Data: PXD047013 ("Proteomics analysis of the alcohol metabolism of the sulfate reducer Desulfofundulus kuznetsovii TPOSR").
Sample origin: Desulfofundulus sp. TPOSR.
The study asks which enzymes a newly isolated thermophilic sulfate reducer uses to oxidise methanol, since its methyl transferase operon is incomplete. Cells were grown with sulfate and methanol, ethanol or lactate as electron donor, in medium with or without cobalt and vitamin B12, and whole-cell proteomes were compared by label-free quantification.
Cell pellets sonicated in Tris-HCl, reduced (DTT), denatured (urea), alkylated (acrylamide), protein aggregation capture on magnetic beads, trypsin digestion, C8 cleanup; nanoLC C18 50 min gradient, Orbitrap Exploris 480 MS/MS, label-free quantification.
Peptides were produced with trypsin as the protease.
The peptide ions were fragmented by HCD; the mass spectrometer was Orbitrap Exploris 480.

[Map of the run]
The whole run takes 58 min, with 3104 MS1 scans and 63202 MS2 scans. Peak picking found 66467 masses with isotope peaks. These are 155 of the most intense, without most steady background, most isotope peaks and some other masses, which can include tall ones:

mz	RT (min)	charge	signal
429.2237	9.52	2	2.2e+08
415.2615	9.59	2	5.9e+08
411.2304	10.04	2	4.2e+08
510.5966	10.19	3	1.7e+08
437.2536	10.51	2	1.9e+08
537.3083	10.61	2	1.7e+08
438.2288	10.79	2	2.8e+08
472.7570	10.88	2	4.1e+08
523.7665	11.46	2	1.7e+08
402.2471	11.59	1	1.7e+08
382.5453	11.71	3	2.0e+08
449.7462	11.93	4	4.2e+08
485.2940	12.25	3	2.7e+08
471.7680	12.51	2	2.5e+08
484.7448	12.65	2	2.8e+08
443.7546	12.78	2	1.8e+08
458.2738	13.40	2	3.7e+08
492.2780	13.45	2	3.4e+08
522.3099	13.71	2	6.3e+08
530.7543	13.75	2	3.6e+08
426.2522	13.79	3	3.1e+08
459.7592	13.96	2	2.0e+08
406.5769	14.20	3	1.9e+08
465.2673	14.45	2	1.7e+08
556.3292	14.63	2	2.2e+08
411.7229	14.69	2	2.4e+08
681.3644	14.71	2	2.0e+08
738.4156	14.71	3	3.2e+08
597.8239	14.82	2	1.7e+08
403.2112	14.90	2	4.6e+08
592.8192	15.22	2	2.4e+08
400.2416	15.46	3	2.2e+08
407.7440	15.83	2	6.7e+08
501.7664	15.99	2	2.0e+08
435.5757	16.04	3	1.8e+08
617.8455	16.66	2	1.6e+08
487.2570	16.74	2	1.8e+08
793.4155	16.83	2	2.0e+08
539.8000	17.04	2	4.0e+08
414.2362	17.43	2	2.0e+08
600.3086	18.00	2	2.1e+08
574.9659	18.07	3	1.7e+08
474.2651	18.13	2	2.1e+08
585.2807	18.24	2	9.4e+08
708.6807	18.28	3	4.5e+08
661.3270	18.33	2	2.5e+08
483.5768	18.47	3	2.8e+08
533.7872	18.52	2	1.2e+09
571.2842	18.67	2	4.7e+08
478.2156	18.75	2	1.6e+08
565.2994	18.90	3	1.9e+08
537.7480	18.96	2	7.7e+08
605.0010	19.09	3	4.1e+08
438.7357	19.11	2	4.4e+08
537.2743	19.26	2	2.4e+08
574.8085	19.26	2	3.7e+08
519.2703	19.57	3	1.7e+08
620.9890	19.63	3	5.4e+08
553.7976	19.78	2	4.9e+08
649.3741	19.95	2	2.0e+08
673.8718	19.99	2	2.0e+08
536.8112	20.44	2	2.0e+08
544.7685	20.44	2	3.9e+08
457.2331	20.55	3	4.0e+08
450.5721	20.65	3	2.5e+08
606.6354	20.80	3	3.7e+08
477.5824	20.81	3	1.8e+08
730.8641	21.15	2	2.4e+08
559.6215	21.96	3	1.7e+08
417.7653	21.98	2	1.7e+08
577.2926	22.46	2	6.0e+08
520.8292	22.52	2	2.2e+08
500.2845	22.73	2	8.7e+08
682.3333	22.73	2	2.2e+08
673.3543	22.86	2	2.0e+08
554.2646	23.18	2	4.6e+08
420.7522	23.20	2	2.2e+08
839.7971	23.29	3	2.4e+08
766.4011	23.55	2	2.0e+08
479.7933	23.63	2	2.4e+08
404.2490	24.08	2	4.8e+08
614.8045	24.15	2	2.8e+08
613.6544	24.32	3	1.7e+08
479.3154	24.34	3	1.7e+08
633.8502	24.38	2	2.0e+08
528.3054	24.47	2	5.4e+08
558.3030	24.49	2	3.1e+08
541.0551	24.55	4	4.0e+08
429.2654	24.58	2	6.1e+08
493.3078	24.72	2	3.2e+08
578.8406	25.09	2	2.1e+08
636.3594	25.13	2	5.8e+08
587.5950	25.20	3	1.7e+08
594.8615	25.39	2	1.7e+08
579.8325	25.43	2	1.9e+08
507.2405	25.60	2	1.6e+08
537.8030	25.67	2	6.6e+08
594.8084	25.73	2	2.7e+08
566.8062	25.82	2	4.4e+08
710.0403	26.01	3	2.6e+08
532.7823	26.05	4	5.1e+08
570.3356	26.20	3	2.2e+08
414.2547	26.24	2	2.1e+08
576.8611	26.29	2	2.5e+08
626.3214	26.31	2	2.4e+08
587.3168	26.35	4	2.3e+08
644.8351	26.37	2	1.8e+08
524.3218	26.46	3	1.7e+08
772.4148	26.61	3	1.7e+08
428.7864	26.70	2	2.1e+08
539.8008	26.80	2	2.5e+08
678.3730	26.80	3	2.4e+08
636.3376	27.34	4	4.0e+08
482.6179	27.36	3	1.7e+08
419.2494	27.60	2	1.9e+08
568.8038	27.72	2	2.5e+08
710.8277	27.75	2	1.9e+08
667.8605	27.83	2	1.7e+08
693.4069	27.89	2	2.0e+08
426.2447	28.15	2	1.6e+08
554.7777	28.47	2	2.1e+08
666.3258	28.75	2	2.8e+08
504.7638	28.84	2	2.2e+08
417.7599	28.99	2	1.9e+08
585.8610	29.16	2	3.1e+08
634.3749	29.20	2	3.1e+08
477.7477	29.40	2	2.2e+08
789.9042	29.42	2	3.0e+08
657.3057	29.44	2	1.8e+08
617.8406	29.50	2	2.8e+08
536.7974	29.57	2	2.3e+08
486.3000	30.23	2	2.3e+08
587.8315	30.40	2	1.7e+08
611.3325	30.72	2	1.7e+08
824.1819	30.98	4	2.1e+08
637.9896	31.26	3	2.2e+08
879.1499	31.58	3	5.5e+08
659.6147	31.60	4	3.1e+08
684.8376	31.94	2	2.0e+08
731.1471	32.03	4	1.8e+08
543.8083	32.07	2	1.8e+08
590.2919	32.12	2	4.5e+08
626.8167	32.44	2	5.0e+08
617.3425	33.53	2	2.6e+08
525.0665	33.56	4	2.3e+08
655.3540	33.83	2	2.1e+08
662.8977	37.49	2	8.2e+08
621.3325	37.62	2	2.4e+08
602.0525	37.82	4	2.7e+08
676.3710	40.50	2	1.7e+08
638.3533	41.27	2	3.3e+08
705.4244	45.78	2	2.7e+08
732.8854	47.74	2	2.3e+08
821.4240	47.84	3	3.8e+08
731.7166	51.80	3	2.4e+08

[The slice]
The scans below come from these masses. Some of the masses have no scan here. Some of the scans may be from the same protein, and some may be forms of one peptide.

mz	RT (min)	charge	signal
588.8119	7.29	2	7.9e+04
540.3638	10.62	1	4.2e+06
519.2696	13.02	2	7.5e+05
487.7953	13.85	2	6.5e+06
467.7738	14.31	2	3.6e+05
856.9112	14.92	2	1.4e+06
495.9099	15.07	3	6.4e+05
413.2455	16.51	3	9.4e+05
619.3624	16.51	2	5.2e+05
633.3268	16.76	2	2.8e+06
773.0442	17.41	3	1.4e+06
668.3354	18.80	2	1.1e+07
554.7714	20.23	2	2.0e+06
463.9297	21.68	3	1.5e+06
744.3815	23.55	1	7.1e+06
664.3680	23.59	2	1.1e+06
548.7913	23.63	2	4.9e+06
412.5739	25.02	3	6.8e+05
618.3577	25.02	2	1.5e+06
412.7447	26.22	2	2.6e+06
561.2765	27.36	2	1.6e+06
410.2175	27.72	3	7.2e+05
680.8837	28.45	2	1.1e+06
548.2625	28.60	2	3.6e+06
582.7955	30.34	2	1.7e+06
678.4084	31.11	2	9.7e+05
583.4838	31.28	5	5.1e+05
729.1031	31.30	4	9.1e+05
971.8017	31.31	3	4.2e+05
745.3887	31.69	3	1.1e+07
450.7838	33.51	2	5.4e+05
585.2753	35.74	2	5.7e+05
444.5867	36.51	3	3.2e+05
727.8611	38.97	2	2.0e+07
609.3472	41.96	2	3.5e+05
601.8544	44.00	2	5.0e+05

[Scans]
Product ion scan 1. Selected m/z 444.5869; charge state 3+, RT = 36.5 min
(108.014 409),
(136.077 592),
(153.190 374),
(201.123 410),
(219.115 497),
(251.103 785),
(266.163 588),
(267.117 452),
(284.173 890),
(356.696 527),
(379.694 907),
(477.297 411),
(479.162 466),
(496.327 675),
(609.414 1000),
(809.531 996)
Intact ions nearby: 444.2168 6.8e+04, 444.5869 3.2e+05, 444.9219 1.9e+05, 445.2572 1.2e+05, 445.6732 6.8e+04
Peptide call: LDYMSILVIHK, probability 90%
From: Precorrin-2 C20-methyltransferase (SAMN02745219_00953, A0A1M6DKB7, Desulfofundulus thermosubterraneus)
What each peak is: 609.41 y5, 809.53 y7, 284.17 y2, 496.33 y4, 136.08 Imm-Y, 266.16 y2-H2O, 201.12 a2

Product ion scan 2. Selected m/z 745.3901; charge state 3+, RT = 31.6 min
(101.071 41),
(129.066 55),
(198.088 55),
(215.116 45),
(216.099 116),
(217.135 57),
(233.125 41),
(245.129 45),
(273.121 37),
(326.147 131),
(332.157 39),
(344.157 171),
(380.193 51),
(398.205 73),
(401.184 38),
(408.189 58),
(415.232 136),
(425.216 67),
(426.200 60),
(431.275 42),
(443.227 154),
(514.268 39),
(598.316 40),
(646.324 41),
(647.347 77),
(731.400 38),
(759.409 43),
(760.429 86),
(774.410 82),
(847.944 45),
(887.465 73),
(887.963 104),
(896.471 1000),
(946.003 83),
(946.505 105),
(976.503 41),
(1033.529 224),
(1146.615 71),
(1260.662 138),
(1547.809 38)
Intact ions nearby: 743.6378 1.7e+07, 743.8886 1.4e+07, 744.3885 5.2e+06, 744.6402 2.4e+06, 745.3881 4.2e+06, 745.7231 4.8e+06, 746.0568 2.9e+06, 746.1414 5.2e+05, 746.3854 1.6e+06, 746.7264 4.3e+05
Peptide call: AGSQVPFSSINLGTDLSEAGRK, probability 75%; anything else, probability 25%
What each peak is: 896.47 y17²⁺, 1033.53 y10, 344.16 b4, 443.23 b5, 1260.66 y12, 415.23 a5, 326.15 b4-H2O, 216.10 b3, 946.51 y18²⁺ iso1, 887.96 y17-NH3²⁺, 760.43 y7, 946.00 y18²⁺, 774.41 y15²⁺, 647.35 y6, 887.47 y17-H2O²⁺, 1146.62 y11, 425.22 b5-H2O, 426.20 b5-NH3, 217.14 internal PF-CO, 198.09 b3-H2O, 129.07 b2, 245.13 internal PF, 847.94 y16²⁺, 431.28 y4, 646.32 internal PFSSIN, 101.07 a2, 976.50 y9, 1547.81 y15, 273.12 internal GSQ

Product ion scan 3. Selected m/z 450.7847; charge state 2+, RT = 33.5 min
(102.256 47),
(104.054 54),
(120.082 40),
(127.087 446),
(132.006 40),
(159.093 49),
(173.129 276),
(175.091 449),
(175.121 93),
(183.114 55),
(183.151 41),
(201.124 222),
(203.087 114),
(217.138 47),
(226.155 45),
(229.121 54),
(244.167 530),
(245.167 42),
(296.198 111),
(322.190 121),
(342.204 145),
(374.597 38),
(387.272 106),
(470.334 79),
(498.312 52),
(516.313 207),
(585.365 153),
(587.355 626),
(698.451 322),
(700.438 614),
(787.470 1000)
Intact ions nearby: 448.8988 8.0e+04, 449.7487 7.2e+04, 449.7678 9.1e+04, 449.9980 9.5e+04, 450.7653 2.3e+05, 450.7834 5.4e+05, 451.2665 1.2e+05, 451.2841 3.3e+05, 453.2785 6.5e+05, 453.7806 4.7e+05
Peptide call: ISLAEVLR, probability 90%
From: Uncharacterized protein (SAMN02745219_03079, A0A1M6L7X1, Desulfofundulus thermosubterraneus)
What each peak is: 787.47 y7, 587.36 y5, 700.44 y6, 173.13 a2, 201.12 b2, 516.31 y4, 342.20 y6-NH3²⁺, 296.20 b3-H2O, 387.27 y3, 175.12 y1, 183.11 b2-H2O, 229.12 internal EV, 498.31 y4-H2O

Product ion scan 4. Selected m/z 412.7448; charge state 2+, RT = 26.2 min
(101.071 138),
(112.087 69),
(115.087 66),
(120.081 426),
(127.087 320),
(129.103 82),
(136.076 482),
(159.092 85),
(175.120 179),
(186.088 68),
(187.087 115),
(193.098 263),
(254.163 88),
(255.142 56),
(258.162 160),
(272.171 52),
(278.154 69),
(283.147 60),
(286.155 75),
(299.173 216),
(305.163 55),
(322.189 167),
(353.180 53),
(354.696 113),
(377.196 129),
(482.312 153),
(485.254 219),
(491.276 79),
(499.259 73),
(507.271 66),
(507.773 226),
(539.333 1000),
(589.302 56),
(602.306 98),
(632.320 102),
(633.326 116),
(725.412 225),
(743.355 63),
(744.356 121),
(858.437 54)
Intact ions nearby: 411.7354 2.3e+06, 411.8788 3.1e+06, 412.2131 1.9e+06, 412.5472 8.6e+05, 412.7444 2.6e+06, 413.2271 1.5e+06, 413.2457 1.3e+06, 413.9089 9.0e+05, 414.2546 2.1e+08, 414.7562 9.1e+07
Peptide call: VWGPLPR, probability 99%
From: Signal peptidase I (SAMN02745219_02976, A0A1M6KUS0, Desulfofundulus thermosubterraneus)
What each peak is: 539.33 y5, 725.41 y6, 175.12 y1, 258.16 a2, 482.31 y4, 354.70 y6-NH3²⁺, 254.16 y2-H2O, 159.09 Imm-W, 286.16 b2, 112.09 Imm-R-NH3, 255.14 y2-NH3, 272.17 y2

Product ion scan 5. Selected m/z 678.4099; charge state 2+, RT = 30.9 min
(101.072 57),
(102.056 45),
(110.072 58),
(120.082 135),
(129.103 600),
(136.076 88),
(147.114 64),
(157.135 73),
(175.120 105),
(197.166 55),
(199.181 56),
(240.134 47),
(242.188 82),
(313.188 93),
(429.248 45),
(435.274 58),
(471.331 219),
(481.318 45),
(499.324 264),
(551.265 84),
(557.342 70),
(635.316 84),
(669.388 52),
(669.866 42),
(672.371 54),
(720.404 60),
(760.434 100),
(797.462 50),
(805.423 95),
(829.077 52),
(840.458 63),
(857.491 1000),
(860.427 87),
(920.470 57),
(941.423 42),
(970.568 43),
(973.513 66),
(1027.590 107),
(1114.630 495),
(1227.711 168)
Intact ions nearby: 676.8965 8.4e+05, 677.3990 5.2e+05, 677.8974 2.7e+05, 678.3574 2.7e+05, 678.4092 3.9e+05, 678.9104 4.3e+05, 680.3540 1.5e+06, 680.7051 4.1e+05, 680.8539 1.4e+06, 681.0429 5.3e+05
Peptide call: KLSGLPPEVFLR, probability 99%
From: DNA phosphorothioation-dependent restriction protein DptH (SAMN02745219_01086, A0A1M6E0T0, Desulfofundulus thermosubterraneus)
What each peak is: 857.49 y7, 1114.63 y10, 499.32 b5, 471.33 a5, 1227.71 y11, 120.08 Imm-F, 1027.59 y9, 175.12 y1, 760.43 y6, 242.19 b2, 840.46 y7-NH3, 435.27 y3, 102.06 Imm-E, 481.32 b5-H2O, 429.25 y7²⁺, 970.57 y8

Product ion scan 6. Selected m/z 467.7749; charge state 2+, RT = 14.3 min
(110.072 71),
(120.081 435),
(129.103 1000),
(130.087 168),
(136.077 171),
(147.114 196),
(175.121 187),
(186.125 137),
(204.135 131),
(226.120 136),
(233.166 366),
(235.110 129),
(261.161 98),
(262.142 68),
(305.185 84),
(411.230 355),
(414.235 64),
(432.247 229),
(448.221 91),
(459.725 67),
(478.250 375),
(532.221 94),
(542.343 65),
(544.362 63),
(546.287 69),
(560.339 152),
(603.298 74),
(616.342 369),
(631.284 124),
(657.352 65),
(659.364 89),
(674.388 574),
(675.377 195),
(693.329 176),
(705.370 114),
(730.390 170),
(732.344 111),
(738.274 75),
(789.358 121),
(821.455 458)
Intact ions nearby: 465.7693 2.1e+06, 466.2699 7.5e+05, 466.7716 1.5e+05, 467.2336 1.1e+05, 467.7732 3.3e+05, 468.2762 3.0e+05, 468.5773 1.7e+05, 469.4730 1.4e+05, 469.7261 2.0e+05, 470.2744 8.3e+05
Peptide call: LFNKGLDK, probability 99%
From: Histidine biosynthesis bifunctional protein HisIE (hisI, A0A1M6IUC1, Desulfofundulus thermosubterraneus)
What each peak is: 129.10 y1-H2O, 674.39 y6, 821.46 y7, 120.08 Imm-F, 233.17 a2, 411.23 y7²⁺, 432.25 y4, 147.11 y1, 130.09 y1-NH3, 560.34 y5, 186.13 internal KG, 261.16 b2, 262.14 y2, 657.35 y6-NH3, 414.24 y4-H2O

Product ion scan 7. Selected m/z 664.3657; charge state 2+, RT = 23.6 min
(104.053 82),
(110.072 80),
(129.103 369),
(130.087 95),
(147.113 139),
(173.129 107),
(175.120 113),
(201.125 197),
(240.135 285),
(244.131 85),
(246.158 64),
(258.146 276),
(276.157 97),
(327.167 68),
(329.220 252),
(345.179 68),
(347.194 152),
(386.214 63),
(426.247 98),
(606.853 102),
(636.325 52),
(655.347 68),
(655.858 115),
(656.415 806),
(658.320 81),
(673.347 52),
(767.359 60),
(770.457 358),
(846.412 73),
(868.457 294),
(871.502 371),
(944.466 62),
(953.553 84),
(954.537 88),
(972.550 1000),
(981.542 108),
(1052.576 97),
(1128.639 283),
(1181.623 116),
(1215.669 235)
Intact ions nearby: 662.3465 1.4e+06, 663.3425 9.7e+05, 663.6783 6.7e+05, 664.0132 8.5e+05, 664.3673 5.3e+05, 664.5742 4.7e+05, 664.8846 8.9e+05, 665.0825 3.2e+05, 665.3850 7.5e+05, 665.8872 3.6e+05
Peptide call: DRDLTGPLLAEK, probability 99%
From: UDP-N-acetylglucosamine--N-acetylmuramyl-(pentapeptide) pyrophosphoryl-undecaprenol N-acetylglucosamine transferase (murG, A0A1M6CCK5, Desulfofundulus thermosubterraneus)
What each peak is: 129.10 y1-H2O, 868.46 b8, 258.15 y2-H2O, 347.19 y3, 147.11 y1, 1181.62 b11, 655.86 precursor-NH3²⁺, 981.54 b9, 606.85 y11²⁺, 276.16 y2, 1052.58 b10, 130.09 y1-NH3, 953.55 a9, 658.32 b6

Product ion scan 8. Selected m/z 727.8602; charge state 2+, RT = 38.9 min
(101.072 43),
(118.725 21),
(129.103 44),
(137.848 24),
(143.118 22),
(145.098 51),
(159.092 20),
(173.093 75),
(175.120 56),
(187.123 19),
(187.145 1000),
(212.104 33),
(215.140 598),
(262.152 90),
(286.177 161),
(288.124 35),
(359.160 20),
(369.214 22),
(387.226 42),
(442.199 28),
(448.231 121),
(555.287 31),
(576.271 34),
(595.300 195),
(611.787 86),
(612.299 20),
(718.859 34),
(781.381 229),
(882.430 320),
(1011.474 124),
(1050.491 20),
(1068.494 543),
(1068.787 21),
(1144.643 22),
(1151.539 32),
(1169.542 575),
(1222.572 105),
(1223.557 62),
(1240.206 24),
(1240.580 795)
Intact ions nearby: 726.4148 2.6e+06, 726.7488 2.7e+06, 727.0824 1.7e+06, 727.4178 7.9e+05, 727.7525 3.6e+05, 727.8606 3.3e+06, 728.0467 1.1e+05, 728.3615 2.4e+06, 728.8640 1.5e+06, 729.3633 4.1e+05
Peptide call: TLATGETWFWSR, probability 99%
From: Histidine biosynthesis bifunctional protein HisIE (hisI, A0A1M6IUC1, Desulfofundulus thermosubterraneus)
What each peak is: 187.15 a2, 1240.58 y10, 215.14 b2, 1169.54 y9, 1068.49 y8, 882.43 y6, 781.38 y5, 595.30 y4, 286.18 b3, 1011.47 y7, 448.23 y3, 1222.57 y10-H2O, 262.15 y2, 611.79 y10-H2O²⁺, 173.09 internal AT, 1223.56 y10-NH3, 175.12 y1, 145.10 internal AT-CO, 387.23 b4, 576.27 y9-H2O²⁺, 718.86 precursor-H2O²⁺, 1151.54 y9-H2O, 369.21 b4-H2O, 159.09 Imm-W, 1050.49 y8-H2O, 359.16 internal ATGE

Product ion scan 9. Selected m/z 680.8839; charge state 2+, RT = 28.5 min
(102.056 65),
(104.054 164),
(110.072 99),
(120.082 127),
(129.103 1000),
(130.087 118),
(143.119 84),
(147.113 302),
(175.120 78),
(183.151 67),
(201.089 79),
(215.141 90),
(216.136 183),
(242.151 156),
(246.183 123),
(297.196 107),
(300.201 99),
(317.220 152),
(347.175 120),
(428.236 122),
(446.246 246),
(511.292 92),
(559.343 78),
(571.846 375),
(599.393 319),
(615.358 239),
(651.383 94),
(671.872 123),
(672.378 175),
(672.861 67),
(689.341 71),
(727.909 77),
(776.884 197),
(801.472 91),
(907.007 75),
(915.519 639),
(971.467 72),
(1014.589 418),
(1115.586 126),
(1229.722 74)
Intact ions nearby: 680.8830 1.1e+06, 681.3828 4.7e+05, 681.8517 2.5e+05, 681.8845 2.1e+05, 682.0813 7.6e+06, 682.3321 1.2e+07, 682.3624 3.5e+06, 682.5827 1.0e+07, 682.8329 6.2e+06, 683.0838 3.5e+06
Peptide call: MSKVNEILEAVK, probability 99%
From: Large ribosomal subunit protein bL12 (rplL, A0A1M6LZB9, Desulfofundulus thermosubterraneus)
What each peak is: 129.10 y1-H2O, 915.52 y8, 1014.59 y9, 571.85 y10²⁺, 147.11 y1, 446.25 b4, 615.36 y11²⁺, 216.14 internal SK, 672.38 precursor-NH3²⁺, 104.05 Imm-M, 317.22 y3, 1115.59 b10, 246.18 y2, 671.87 precursor-H2O²⁺, 428.24 b4-H2O, 347.18 b3, 130.09 y1-NH3, 801.47 y7, 201.09 internal EA, 559.34 y5, 1229.72 y11, 689.34 b6, 102.06 Imm-E

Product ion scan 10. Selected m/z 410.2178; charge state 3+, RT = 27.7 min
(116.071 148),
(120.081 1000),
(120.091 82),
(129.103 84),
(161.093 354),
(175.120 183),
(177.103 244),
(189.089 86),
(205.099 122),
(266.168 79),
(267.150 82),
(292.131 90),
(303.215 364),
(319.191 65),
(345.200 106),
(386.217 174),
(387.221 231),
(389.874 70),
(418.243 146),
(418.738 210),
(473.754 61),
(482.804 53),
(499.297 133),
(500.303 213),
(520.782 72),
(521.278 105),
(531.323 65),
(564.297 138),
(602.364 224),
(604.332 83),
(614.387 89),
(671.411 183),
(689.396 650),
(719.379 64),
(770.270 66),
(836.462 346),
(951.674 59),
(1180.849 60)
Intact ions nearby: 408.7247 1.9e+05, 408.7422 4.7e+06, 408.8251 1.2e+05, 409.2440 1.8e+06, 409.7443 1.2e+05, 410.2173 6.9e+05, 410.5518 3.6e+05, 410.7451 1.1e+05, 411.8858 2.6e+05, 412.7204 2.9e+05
Peptide call: TSGFFSALDKR, probability 99%
From: DNA phosphorothioation-dependent restriction protein DptH (SAMN02745219_01086, A0A1M6E0T0, Desulfofundulus thermosubterraneus)
What each peak is: 120.08 Imm-F, 689.40 y6, 303.22 y2, 161.09 a2, 836.46 y7, 177.10 internal GF-CO, 602.36 y5, 418.74 y7²⁺, 175.12 y1, 418.24 y3, 564.30 y10²⁺, 205.10 internal GF, 345.20 y6²⁺, 292.13 internal SGF, 189.09 b2, 266.17 y4²⁺, 520.78 y9²⁺, 531.32 y4

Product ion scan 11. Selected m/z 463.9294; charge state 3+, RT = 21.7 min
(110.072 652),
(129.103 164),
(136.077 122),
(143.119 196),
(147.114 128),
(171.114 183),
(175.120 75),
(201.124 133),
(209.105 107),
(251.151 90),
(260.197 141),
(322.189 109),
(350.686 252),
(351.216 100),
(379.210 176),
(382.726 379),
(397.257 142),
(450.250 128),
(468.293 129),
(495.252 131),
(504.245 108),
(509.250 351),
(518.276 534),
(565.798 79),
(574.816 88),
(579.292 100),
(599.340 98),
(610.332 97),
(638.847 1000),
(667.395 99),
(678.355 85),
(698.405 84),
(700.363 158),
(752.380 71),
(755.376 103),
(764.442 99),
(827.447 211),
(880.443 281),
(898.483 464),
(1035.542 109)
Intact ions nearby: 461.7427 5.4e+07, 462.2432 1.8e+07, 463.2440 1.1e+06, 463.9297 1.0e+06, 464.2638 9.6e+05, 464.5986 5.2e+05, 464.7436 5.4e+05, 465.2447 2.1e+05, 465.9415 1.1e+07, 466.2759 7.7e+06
Peptide call: LGALHAEVMAHIK, probability 99%
From: DNA phosphorothioation-dependent restriction protein DptH (SAMN02745219_01086, A0A1M6E0T0, Desulfofundulus thermosubterraneus)
What each peak is: 638.85 y12²⁺, 110.07 Imm-H, 518.28 y9²⁺, 898.48 y8, 827.45 y7, 143.12 a2, 171.11 b2, 379.21 internal GALH, 129.10 y1-H2O, 397.26 y3, 260.20 y2, 468.29 y4, 147.11 y1, 1035.54 y9, 322.19 internal ALH, 209.11 internal HA, 599.34 y5, 610.33 y11²⁺, 251.15 internal LH, 574.82 y10²⁺, 698.41 y6, 565.80 b11²⁺

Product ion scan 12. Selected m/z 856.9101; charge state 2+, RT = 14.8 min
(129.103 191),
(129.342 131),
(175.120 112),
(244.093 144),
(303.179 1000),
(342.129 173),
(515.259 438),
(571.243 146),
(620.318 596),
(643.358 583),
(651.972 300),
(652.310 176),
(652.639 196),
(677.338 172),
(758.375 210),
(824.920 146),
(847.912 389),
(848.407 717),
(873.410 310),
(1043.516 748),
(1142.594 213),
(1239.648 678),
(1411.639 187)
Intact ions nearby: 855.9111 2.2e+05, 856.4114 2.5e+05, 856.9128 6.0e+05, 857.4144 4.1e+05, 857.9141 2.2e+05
Peptide call: ETENPVGIDDKPDQR, probability 99%
From: DNA phosphorothioation-dependent restriction protein DptH (SAMN02745219_01086, A0A1M6E0T0, Desulfofundulus thermosubterraneus)
What each peak is: 303.18 y2, 1043.52 y9, 848.41 precursor-NH3²⁺, 1239.65 y11, 620.32 y11²⁺, 643.36 y5, 515.26 y4, 847.91 precursor-H2O²⁺, 873.41 y7, 1142.59 y10, 758.38 y6, 342.13 b3-H2O, 677.34 y12²⁺, 571.24 b5, 244.09 internal EN, 175.12 y1

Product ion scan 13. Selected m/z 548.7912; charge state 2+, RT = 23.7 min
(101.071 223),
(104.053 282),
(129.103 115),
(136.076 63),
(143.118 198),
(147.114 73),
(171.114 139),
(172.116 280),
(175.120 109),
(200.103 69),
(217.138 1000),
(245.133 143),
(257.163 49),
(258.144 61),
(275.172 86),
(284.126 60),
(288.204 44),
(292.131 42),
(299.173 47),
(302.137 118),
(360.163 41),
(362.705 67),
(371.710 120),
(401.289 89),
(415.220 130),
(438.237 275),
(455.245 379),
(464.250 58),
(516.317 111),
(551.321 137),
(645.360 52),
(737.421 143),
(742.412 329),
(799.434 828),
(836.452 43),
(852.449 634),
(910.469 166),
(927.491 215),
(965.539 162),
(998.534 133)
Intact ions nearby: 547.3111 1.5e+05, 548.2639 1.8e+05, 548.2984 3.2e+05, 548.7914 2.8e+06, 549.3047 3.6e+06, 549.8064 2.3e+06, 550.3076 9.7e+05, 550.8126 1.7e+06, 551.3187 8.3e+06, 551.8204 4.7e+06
Peptide call: MIDSVIYQK, probability 99%
From: Uncharacterized protein (SAMN02745219_02152, A0A1M6HXR3, Desulfofundulus thermosubterraneus)
What each peak is: 217.14 a2, 852.45 y7, 104.05 Imm-M, 438.24 y3, 101.07 Imm-Q, 965.54 y8, 245.13 b2, 737.42 y6, 551.32 y4, 415.22 internal IDSV, 302.14 internal DSV, 129.10 y1-H2O, 275.17 y2, 147.11 y1, 136.08 Imm-Y, 258.14 y2-NH3, 284.13 internal DSV-H2O, 257.16 y2-H2O, 292.13 internal YQ, 360.16 b3
Likely co-fragmented peptide: VAQGPEDLIR (2+, m/z 549.30): 171.11 b2, 175.12 y1, 288.20 y2, 299.17 b3, 401.29 y3, 516.32 y4, 645.36 y5, 742.41 y6, 799.43 y7, 927.49 y8, 998.53 y9

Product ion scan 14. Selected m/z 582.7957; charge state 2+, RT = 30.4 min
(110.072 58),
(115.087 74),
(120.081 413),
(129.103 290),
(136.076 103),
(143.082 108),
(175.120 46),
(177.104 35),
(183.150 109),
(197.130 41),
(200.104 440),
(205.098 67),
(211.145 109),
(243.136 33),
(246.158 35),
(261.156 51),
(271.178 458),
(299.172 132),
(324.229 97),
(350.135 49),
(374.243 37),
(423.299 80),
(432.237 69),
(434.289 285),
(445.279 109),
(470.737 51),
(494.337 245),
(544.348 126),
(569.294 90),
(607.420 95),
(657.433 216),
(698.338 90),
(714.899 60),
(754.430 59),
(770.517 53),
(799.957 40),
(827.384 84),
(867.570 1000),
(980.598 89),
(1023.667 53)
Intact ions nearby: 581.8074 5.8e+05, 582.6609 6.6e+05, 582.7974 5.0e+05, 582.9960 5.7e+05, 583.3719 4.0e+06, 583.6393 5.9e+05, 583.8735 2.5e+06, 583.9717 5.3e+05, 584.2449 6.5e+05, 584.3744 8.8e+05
Peptide call: [-17.0265]-QILEEHWAR, probability 90%
From: Precorrin-2 C20-methyltransferase (SAMN02745219_00953, A0A1M6DKB7, Desulfofundulus thermosubterraneus)
What each peak is: 569.29 y4, 698.34 y5, 827.38 y6, 432.24 y3, 110.07 Imm-H, 470.74 y7²⁺, 175.12 y1, 197.13 a2, 246.16 y2
Likely co-fragmented peptide: AAGVPIIVAINK (2+, m/z 583.37): 143.08 b2, 200.10 b3, 261.16 y2, 299.17 b4, 374.24 y3, 445.28 y4, 544.35 y5, 657.43 y6, 770.52 y7, 867.57 y8

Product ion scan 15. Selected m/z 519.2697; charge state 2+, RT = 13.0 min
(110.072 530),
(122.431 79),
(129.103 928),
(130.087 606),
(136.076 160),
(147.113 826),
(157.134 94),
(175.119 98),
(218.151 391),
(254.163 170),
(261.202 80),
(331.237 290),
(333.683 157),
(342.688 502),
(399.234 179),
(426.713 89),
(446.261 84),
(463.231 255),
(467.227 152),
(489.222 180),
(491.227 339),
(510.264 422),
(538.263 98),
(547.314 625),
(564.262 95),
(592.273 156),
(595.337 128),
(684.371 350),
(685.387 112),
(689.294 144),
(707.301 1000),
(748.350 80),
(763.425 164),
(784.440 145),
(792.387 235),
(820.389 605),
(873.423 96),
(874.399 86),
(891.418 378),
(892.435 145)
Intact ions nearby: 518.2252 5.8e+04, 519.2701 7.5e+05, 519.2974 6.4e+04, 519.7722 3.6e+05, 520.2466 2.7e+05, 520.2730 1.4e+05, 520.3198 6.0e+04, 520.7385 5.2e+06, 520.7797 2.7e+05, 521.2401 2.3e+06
Peptide call: [-17.0265]-QEIHTDLAK, probability 99%
From: a variant or close relative of Tryptophan synthase alpha chain (trpA, A0A1M6HGU6, Desulfofundulus thermosubterraneus)
What each peak is: 707.30 b6, 129.10 y1-H2O, 147.11 y1, 547.31 y5, 130.09 y1-NH3, 820.39 b7, 110.07 Imm-H, 342.69 y6²⁺, 510.26 precursor-H2O²⁺, 218.15 y2, 891.42 b8, 684.37 y6, 491.23 b4, 331.24 y3, 463.23 a4, 792.39 a7, 399.23 y7²⁺, 333.68 y6-H2O²⁺, 592.27 b5, 467.23 internal IHTD, 689.29 b6-H2O, 873.42 b8-H2O, 874.40 b8-NH3, 446.26 y4

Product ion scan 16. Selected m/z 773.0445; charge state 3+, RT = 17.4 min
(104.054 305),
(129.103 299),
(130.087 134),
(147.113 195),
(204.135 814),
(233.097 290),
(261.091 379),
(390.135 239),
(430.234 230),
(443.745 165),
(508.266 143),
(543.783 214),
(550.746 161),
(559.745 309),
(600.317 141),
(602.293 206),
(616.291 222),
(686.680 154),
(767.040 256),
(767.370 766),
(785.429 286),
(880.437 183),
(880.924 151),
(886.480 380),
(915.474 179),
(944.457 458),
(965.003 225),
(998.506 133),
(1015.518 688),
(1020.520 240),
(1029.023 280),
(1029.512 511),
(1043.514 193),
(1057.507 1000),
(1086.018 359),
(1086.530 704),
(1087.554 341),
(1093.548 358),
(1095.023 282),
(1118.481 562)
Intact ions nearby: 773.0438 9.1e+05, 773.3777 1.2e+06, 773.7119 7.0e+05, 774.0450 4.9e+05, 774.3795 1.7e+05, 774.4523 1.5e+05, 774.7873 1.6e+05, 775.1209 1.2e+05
Peptide call: not identified

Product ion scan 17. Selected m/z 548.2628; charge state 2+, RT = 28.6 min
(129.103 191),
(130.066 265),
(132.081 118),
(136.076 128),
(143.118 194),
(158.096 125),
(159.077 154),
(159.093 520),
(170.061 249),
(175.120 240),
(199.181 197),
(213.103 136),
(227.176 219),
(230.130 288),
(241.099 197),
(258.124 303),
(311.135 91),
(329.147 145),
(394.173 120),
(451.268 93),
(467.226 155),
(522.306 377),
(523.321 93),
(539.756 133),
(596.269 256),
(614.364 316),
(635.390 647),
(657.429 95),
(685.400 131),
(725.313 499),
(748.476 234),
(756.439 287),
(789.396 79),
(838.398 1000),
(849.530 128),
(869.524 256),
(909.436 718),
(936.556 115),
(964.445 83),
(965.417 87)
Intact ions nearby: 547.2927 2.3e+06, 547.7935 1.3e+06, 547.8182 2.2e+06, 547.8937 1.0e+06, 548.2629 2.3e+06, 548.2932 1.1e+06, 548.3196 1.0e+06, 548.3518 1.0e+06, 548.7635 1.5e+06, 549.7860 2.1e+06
Peptide call: WALEEYER, probability 99%
From: DNA phosphorothioation-dependent restriction protein DptH (SAMN02745219_01086, A0A1M6E0T0, Desulfofundulus thermosubterraneus)
What each peak is: 838.40 y6, 909.44 y7, 159.09 Imm-W, 725.31 y5, 258.12 b2, 230.13 a2, 596.27 y4, 175.12 y1, 467.23 y3, 136.08 Imm-Y
Likely co-fragmented peptide: TGSTILAIYR (2+, m/z 547.82): 159.08 b2, 451.27 y3, 522.31 y4, 635.39 y5, 748.48 y6, 936.56 y8

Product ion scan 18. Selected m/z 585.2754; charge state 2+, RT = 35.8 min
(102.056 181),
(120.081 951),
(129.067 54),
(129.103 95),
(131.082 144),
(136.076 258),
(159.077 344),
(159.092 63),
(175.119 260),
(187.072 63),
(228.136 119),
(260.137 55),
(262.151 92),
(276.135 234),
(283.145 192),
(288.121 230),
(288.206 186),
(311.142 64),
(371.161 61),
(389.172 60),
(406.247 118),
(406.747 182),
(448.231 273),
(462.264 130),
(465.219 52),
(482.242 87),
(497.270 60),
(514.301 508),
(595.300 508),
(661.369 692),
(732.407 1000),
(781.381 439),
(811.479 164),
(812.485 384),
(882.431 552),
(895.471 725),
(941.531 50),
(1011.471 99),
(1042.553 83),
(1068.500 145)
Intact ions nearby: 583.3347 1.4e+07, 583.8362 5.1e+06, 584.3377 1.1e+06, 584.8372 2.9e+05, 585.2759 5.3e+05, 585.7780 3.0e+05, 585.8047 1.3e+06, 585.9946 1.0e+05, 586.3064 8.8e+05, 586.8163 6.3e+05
Relative to scan 8, the neutral mass is about 285.17 Da lighter. The peaks in common include scan 8's y1, y2, y3, y4, y5, y6, y7 and y8.
Peptide call: TGETWFWSR, probability 99%
From: Histidine biosynthesis bifunctional protein HisIE (hisI, A0A1M6IUC1, Desulfofundulus thermosubterraneus)
What each peak is: 120.08 Imm-F, 882.43 y6, 595.30 y4, 781.38 y5, 159.08 b2, 448.23 y3, 175.12 y1, 288.12 b3, 102.06 Imm-E, 1068.50 y8, 131.08 a2, 1011.47 y7, 262.15 y2, 187.07 internal GE, 159.09 Imm-W, 371.16 b4-H2O, 389.17 b4

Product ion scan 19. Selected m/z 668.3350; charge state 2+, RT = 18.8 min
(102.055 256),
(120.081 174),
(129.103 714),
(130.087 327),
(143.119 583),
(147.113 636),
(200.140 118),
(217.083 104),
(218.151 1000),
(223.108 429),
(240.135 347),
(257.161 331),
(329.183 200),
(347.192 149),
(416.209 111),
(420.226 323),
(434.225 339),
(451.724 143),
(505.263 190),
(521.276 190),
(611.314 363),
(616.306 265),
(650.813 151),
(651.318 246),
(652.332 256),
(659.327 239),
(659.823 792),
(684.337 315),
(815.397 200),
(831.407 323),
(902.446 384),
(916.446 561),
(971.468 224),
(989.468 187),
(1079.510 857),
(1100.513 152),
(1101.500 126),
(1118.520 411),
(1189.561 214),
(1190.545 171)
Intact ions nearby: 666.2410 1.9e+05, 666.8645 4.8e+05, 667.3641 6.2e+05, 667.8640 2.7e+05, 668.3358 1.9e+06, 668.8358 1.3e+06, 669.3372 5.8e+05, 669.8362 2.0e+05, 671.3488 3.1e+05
Peptide call: no reliable match

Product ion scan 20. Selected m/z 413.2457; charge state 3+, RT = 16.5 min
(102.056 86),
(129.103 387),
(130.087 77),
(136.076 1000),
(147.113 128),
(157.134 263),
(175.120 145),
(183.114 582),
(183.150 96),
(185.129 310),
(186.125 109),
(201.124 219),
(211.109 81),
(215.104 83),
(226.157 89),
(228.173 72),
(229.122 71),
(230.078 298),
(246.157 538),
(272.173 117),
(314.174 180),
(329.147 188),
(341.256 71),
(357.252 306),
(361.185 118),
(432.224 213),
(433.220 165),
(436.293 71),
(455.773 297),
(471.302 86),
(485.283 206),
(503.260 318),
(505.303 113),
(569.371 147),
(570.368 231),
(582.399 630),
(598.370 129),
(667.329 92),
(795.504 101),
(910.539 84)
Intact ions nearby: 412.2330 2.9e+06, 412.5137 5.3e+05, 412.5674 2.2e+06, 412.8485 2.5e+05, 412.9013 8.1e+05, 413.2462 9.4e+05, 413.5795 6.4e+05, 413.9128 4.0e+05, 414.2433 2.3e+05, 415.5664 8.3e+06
Peptide call: EVVDNVPKPIK, probability 99%
From: Large ribosomal subunit protein bL12 (rplL, A0A1M6LZB9, Desulfofundulus thermosubterraneus)
What each peak is: 582.40 y5, 129.10 y1-H2O, 357.25 y3, 455.77 y8²⁺, 201.12 a2, 329.15 internal VDN, 314.17 internal VVD, 147.11 y1, 505.30 y9²⁺, 795.50 y7, 102.06 a1, 910.54 y8, 211.11 b2-H2O, 130.09 y1-NH3, 436.29 internal PKPI, 229.12 b2

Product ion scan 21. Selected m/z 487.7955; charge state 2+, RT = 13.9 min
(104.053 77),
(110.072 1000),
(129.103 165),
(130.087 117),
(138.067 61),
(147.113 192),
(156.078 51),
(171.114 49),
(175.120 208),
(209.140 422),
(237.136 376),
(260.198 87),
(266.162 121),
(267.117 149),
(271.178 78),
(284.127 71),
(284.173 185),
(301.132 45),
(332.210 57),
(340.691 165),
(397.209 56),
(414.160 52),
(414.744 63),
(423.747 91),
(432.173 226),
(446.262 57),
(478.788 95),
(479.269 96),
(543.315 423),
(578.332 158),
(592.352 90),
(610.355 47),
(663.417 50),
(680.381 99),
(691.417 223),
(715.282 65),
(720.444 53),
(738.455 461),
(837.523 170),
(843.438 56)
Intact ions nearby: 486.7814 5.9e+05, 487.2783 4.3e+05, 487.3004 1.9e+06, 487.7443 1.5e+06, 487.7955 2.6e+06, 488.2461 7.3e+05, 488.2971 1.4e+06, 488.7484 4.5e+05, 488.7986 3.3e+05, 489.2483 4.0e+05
Peptide call: HVLEVLHK, probability 99%
From: Uncharacterized protein (SAMN02745219_02334, A0A1M6II45, Desulfofundulus thermosubterraneus)
What each peak is: 110.07 Imm-H, 738.46 y6, 209.14 a2, 237.14 b2, 691.42 b6, 147.11 y1, 284.17 y2, 837.52 y7, 129.10 y1-H2O, 578.33 b5, 266.16 y2-H2O, 130.09 y1-NH3, 478.79 precursor-H2O²⁺, 414.74 b7²⁺, 332.21 b3-H2O, 720.44 y6-H2O
Likely co-fragmented peptide: MYHPGEIK (2+, m/z 487.74): 260.20 y2, 432.17 b3, 446.26 y4, 543.32 y5, 680.38 y6, 843.44 y7

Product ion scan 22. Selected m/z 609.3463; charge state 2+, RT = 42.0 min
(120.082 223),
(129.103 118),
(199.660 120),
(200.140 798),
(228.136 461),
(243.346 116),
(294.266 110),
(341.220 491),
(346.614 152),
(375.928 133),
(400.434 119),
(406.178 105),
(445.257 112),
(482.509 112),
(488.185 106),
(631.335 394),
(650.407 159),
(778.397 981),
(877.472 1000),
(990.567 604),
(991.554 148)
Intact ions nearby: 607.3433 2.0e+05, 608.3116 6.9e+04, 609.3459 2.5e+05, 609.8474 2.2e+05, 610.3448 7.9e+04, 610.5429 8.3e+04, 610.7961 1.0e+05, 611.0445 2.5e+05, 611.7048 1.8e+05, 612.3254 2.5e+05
Peptide call: NLLVFWQAAR, probability 99%
From: UDP-N-acetylglucosamine--N-acetylmuramyl-(pentapeptide) pyrophosphoryl-undecaprenol N-acetylglucosamine transferase (murG, A0A1M6CCK5, Desulfofundulus thermosubterraneus)
What each peak is: 877.47 y7, 778.40 y6, 200.14 a2, 990.57 y8, 341.22 b3, 228.14 b2, 631.34 y5, 120.08 Imm-F, 445.26 y4

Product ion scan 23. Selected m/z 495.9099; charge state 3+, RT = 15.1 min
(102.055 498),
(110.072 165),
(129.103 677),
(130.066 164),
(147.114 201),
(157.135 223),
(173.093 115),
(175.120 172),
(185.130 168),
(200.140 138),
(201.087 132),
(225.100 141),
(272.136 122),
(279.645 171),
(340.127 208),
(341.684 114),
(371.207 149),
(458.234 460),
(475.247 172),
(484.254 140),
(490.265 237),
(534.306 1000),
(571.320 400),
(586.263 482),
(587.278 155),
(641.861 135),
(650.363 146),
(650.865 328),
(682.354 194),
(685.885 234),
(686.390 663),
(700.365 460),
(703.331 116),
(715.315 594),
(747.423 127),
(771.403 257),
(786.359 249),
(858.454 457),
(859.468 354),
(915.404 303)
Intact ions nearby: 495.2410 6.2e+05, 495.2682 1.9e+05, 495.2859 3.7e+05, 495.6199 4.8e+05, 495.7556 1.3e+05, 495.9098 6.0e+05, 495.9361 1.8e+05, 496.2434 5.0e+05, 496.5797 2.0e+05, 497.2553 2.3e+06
Peptide call: DRWQEAELSHSK, probability 99%
From: DNA phosphorothioation-dependent restriction protein DptH (SAMN02745219_01086, A0A1M6E0T0, Desulfofundulus thermosubterraneus)
What each peak is: 129.10 y1-H2O, 715.32 b5, 102.06 Imm-E, 586.26 b4, 458.23 y4, 700.37 y6, 571.32 y5, 915.40 b7, 771.40 y7, 786.36 b6, 147.11 y1, 682.35 y6-H2O, 110.07 Imm-H, 371.21 y3, 272.14 b2, 341.68 y6-H2O²⁺

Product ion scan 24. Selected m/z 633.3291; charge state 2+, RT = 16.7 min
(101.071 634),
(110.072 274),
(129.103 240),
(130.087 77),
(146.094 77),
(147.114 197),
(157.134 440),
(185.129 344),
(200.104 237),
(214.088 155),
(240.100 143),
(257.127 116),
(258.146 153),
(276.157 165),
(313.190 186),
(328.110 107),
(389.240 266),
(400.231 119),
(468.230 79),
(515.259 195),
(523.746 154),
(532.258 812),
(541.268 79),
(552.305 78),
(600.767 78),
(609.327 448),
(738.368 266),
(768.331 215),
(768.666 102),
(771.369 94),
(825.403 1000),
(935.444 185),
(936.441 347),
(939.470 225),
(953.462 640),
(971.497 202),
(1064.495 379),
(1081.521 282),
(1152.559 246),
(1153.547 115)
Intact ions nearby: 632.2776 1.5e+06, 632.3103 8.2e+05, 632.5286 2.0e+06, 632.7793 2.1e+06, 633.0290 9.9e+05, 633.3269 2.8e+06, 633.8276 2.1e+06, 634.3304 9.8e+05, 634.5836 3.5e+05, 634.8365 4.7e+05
Peptide call: LAQQSEGYLEK, probability 90%
From: DNA phosphorothioation-dependent restriction protein DptH (SAMN02745219_01086, A0A1M6E0T0, Desulfofundulus thermosubterraneus)
What each peak is: 825.40 y7, 532.26 y9-H2O²⁺, 953.46 y8, 101.07 Imm-Q, 609.33 y5, 157.13 a2, 1064.50 y9-NH3, 936.44 y8-NH3, 185.13 b2, 1081.52 y9, 389.24 y3, 738.37 y6, 1152.56 y10, 129.10 y1-H2O, 200.10 internal AQ, 147.11 y1, 313.19 b3, 935.44 y8-H2O, 276.16 y2, 258.15 y2-H2O, 257.13 internal QQ, 468.23 y8-H2O²⁺, 541.27 y9²⁺, 552.31 y4, 130.09 y1-NH3

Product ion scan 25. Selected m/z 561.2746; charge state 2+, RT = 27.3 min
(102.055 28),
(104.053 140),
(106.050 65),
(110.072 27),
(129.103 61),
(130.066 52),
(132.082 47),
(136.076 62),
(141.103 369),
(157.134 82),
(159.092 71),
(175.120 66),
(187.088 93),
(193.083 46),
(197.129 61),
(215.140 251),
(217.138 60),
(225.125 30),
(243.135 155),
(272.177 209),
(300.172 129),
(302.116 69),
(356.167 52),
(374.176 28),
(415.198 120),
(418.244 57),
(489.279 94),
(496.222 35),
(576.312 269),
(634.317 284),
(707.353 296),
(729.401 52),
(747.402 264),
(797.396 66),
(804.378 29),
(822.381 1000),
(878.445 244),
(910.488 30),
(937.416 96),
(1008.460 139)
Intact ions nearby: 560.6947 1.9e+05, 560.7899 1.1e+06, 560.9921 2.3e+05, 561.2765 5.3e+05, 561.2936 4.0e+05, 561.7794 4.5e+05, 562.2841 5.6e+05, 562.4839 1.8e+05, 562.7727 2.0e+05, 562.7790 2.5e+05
Peptide call: LWDMSAAATR, probability 99%
From: Processive 1,2-diacylglycerol beta-glucosyltransferase (SAMN02745219_00300, A0A1M6B456, Desulfofundulus thermosubterraneus)
What each peak is: 822.38 y8, 707.35 y7, 576.31 y6, 272.18 a2, 104.05 Imm-M, 1008.46 y9, 300.17 b2, 415.20 b3, 489.28 y5, 159.09 Imm-W, 302.12 internal WD, 175.12 y1, 418.24 y4, 496.22 y9-NH3²⁺, 804.38 y8-H2O
Likely co-fragmented peptide: ELMLGRDLSS (2+, m/z 560.79): 106.05 y1, 193.08 y2, 243.14 b2, 374.18 b3, 634.32 y6, 747.40 y7, 878.45 y8

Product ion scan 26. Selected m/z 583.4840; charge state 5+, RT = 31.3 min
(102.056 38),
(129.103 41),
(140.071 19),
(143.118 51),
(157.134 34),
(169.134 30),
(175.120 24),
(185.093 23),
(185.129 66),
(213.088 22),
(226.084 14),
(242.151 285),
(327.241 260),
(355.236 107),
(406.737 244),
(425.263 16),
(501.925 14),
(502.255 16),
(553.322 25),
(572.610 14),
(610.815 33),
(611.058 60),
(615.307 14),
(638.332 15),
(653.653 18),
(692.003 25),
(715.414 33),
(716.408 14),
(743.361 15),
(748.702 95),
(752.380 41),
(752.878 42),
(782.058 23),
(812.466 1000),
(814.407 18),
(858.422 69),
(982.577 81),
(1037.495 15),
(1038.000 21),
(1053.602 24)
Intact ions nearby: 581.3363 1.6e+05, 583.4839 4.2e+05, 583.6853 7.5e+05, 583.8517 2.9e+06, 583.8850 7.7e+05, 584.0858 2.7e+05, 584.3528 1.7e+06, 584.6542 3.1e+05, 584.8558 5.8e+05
Peptide call: ETENPVGIDDKPDQRYWWMQLHR, probability 90%
From: DNA phosphorothioation-dependent restriction protein DptH (SAMN02745219_01086, A0A1M6E0T0, Desulfofundulus thermosubterraneus)
What each peak is: 748.70 y17³⁺, 858.42 y12²⁺, 752.88 y10²⁺ iso1, 752.38 y10²⁺, 102.06 a1, 692.00 y15³⁺, 553.32 y4, 175.12 y1, 213.09 b2-H2O, 1038.00 y15²⁺ iso1, 653.65 y14³⁺, 502.26 y10³⁺ iso1, 425.26 y3, 1037.50 y15²⁺, 615.31 y13³⁺, 572.61 y12³⁺, 501.93 y10³⁺
Likely co-fragmented peptide: LAGLPGEILQR (2+, m/z 583.85): 185.13 b2, 242.15 b3, 355.24 b4, 715.41 y6, 812.47 y7, 982.58 y9

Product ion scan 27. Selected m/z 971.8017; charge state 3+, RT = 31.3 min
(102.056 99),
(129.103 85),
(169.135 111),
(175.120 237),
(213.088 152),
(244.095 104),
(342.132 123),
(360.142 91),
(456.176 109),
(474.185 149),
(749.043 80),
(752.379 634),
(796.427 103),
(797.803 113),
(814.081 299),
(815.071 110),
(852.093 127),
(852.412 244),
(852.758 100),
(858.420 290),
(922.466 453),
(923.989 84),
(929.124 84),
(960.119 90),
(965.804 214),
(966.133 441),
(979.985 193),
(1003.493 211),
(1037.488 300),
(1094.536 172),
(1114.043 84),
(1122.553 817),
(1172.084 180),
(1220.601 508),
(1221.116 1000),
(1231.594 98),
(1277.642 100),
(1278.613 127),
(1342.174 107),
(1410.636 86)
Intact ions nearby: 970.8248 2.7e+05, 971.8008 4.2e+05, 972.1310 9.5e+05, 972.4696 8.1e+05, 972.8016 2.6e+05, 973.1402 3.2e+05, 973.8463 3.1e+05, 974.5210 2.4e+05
Same neutral mass as scan 26, at another charge and at about the same time. Shared peaks include scan 26's y1, y10²⁺, y12²⁺ and y15²⁺.
Peptide call: ETENPVGIDDKPDQRYWWMQLHR, probability 90%
From: DNA phosphorothioation-dependent restriction protein DptH (SAMN02745219_01086, A0A1M6E0T0, Desulfofundulus thermosubterraneus)
What each peak is: 1122.55 y17²⁺, 752.38 y10²⁺, 1220.60 y19²⁺, 922.47 y13²⁺, 966.13 precursor-NH3³⁺, 1037.49 y15²⁺, 858.42 y12²⁺, 175.12 y1, 965.80 precursor-H2O³⁺, 979.99 y14²⁺, 1172.08 y18²⁺, 213.09 b2-H2O, 474.19 b4, 852.09 y20³⁺, 342.13 b3-H2O, 456.18 b4-H2O, 244.10 internal EN, 1277.64 y20²⁺, 102.06 a1, 360.14 b3, 1410.64 b13, 1114.04 y17-NH3²⁺

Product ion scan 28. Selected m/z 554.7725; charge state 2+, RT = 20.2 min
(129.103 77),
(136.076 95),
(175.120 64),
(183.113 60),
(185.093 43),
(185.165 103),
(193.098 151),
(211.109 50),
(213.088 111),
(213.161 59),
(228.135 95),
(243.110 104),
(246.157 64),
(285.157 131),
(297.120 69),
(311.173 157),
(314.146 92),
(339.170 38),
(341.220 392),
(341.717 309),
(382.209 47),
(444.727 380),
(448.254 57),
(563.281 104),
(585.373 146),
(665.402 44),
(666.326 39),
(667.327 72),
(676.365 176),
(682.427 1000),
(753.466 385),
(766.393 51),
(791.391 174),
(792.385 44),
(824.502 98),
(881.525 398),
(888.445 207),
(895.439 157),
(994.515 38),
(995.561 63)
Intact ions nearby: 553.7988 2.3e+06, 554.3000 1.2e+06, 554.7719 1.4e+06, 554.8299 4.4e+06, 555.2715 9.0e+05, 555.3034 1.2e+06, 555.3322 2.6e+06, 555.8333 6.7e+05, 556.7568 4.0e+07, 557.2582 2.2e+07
Peptide call: GYPDLDTTAR, probability 99%
From: Tryptophan synthase alpha chain (trpA, A0A1M6HGU6, Desulfofundulus thermosubterraneus)
What each peak is: 444.73 y8²⁺, 888.45 y8, 676.37 y6, 791.39 y7, 193.10 a2, 563.28 y5, 136.08 Imm-Y, 246.16 y2, 175.12 y1, 448.25 y4

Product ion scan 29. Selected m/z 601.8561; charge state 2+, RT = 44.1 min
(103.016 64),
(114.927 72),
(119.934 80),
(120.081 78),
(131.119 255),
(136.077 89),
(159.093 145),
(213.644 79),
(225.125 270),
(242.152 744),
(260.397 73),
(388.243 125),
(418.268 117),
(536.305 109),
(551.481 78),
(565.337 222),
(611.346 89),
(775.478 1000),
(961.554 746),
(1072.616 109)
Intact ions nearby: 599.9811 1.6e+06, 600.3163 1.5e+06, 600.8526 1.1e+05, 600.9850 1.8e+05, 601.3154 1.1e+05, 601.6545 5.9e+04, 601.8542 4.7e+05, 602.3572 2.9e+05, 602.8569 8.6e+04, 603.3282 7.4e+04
Peptide call: IQWPIFGTLK, probability 90%
From: DNA phosphorothioation-dependent restriction protein DptH (SAMN02745219_01086, A0A1M6E0T0, Desulfofundulus thermosubterraneus)
What each peak is: 775.48 y7, 961.55 y8, 242.15 b2, 225.13 b2-NH3, 565.34 y5, 159.09 Imm-W, 388.24 y7²⁺, 418.27 y4, 536.31 y9-H2O²⁺, 120.08 Imm-F

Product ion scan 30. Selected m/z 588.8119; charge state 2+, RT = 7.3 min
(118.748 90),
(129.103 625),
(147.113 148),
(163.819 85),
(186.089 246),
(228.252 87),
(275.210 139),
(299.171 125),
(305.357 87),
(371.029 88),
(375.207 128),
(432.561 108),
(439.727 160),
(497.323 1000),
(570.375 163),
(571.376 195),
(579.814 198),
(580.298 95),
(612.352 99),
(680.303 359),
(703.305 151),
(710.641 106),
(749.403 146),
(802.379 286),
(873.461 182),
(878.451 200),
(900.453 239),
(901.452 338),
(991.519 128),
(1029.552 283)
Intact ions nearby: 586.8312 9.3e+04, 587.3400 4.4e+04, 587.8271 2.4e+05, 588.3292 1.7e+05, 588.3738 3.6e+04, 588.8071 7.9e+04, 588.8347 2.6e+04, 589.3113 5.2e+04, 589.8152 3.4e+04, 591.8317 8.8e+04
Peptide call: GQIEHDPKPR, probability 99%
From: DNA phosphorothioation-dependent restriction protein DptH (SAMN02745219_01086, A0A1M6E0T0, Desulfofundulus thermosubterraneus)
What each peak is: 497.32 y4, 680.30 b6, 186.09 b2, 878.45 y7, 579.81 precursor-H2O²⁺, 439.73 y7²⁺, 749.40 y6, 375.21 y6²⁺, 991.52 y8, 299.17 b3, 612.35 y5, 580.30 precursor-NH3²⁺

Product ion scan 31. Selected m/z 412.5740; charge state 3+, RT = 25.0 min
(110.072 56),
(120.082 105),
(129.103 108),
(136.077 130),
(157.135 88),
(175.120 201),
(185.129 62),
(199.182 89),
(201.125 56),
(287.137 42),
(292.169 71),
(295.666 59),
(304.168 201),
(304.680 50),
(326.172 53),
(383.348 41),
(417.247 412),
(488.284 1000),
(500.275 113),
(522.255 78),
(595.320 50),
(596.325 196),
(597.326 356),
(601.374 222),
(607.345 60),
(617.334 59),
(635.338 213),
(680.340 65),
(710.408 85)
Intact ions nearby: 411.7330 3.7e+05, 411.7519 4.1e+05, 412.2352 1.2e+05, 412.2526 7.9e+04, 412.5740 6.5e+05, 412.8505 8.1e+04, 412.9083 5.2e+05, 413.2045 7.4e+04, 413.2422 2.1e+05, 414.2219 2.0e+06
Peptide call: YKETLLALER, probability 99%
From: DNA phosphorothioation-dependent restriction protein DptH (SAMN02745219_01086, A0A1M6E0T0, Desulfofundulus thermosubterraneus)
What each peak is: 488.28 y4, 417.25 y3, 601.37 y5, 635.34 b5, 175.12 y1, 136.08 Imm-Y, 157.14 internal LA-CO, 522.26 b4, 292.17 b2, 185.13 internal LA, 607.35 a5, 617.33 b5-H2O, 287.14 y2-NH3

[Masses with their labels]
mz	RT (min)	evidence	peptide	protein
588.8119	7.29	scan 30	GQIEHDPKPR	DNA phosphorothioation-dependent restriction protein DptH (A0A1M6E0T0)
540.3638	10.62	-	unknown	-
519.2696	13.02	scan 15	[-17.0265]-QEIHTDLAK	a variant or close relative of trpA
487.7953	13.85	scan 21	HVLEVLHK	Uncharacterized protein (A0A1M6II45)
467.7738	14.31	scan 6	LFNKGLDK	hisI
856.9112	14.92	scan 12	ETENPVGIDDKPDQR	DNA phosphorothioation-dependent restriction protein DptH (A0A1M6E0T0)
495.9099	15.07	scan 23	DRWQEAELSHSK	DNA phosphorothioation-dependent restriction protein DptH (A0A1M6E0T0)
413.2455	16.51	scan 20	EVVDNVPKPIK	rplL
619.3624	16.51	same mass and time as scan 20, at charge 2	EVVDNVPKPIK	rplL
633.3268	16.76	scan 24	LAQQSEGYLEK	DNA phosphorothioation-dependent restriction protein DptH (A0A1M6E0T0)
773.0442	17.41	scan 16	unknown	-
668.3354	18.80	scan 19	unknown	-
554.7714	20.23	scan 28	GYPDLDTTAR	trpA
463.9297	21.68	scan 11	LGALHAEVMAHIK	DNA phosphorothioation-dependent restriction protein DptH (A0A1M6E0T0)
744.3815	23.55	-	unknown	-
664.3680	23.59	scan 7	DRDLTGPLLAEK	murG
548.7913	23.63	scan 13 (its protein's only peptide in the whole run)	MIDSVIYQK	Uncharacterized protein (A0A1M6HXR3) (rests on one peptide)
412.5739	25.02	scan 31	YKETLLALER	DNA phosphorothioation-dependent restriction protein DptH (A0A1M6E0T0)
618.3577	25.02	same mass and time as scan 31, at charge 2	YKETLLALER	DNA phosphorothioation-dependent restriction protein DptH (A0A1M6E0T0)
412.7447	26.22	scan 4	VWGPLPR	Signal peptidase I (A0A1M6KUS0)
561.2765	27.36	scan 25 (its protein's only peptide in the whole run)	LWDMSAAATR	Processive 1,2-diacylglycerol beta-glucosyltransferase (A0A1M6B456) (rests on one peptide)
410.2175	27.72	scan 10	TSGFFSALDKR	DNA phosphorothioation-dependent restriction protein DptH (A0A1M6E0T0)
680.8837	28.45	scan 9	MSKVNEILEAVK	rplL
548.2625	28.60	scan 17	WALEEYER	DNA phosphorothioation-dependent restriction protein DptH (A0A1M6E0T0)
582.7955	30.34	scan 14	[-17.0265]-QILEEHWAR	Precorrin-2 C20-methyltransferase (A0A1M6DKB7)
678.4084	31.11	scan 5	KLSGLPPEVFLR	DNA phosphorothioation-dependent restriction protein DptH (A0A1M6E0T0)
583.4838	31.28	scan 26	ETENPVGIDDKPDQRYWWMQLHR	DNA phosphorothioation-dependent restriction protein DptH (A0A1M6E0T0)
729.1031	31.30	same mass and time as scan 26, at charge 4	ETENPVGIDDKPDQRYWWMQLHR	DNA phosphorothioation-dependent restriction protein DptH (A0A1M6E0T0)
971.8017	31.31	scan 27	ETENPVGIDDKPDQRYWWMQLHR	DNA phosphorothioation-dependent restriction protein DptH (A0A1M6E0T0)
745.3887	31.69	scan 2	AGSQVPFSSINLGTDLSEAGRK (uncertain)	-
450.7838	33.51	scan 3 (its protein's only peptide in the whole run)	ISLAEVLR	Uncharacterized protein (A0A1M6L7X1) (rests on one peptide)
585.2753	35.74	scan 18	TGETWFWSR	hisI
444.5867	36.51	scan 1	LDYMSILVIHK	Precorrin-2 C20-methyltransferase (A0A1M6DKB7)
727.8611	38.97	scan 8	TLATGETWFWSR	hisI
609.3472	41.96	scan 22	NLLVFWQAAR	murG
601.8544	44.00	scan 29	IQWPIFGTLK	DNA phosphorothioation-dependent restriction protein DptH (A0A1M6E0T0)

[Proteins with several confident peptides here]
- Scans 1 and 14: 2 peptides of Precorrin-2 C20-methyltransferase (SAMN02745219_00953, A0A1M6DKB7, Desulfofundulus thermosubterraneus). These scans cover residues 71-79 and 223-233 of its 236 residues.
- Scans 5, 10, 11, 12, 17, 23, 24, 26, 27, 29, 30 and 31: 11 peptides of DNA phosphorothioation-dependent restriction protein DptH (SAMN02745219_01086, A0A1M6E0T0, Desulfofundulus thermosubterraneus). These scans cover residues 328-349, 495-502, 577-587, 695-704, 840-851, 946-958, 1162-1172, 1192-1214 and 1227-1236 of its 1336 residues.
- Scans 6, 8 and 18: 3 peptides of Histidine biosynthesis bifunctional protein HisIE (hisI, A0A1M6IUC1, Desulfofundulus thermosubterraneus). These scans cover residues 42-53 and 183-190 of its 250 residues.
- Scans 7 and 22: 2 peptides of UDP-N-acetylglucosamine--N-acetylmuramyl-(pentapeptide) pyrophosphoryl-undecaprenol N-acetylglucosamine transferase (murG, A0A1M6CCK5, Desulfofundulus thermosubterraneus). These scans cover residues 70-79 and 319-330 of its 369 residues.
- Scans 9 and 20: 2 peptides of Large ribosomal subunit protein bL12 (rplL, A0A1M6LZB9, Desulfofundulus thermosubterraneus). These scans cover residues 1-12 and 93-103 of its 128 residues.
- Scans 15 and 28: 2 peptides of Tryptophan synthase alpha chain (trpA, A0A1M6HGU6, Desulfofundulus thermosubterraneus) or of its close relatives.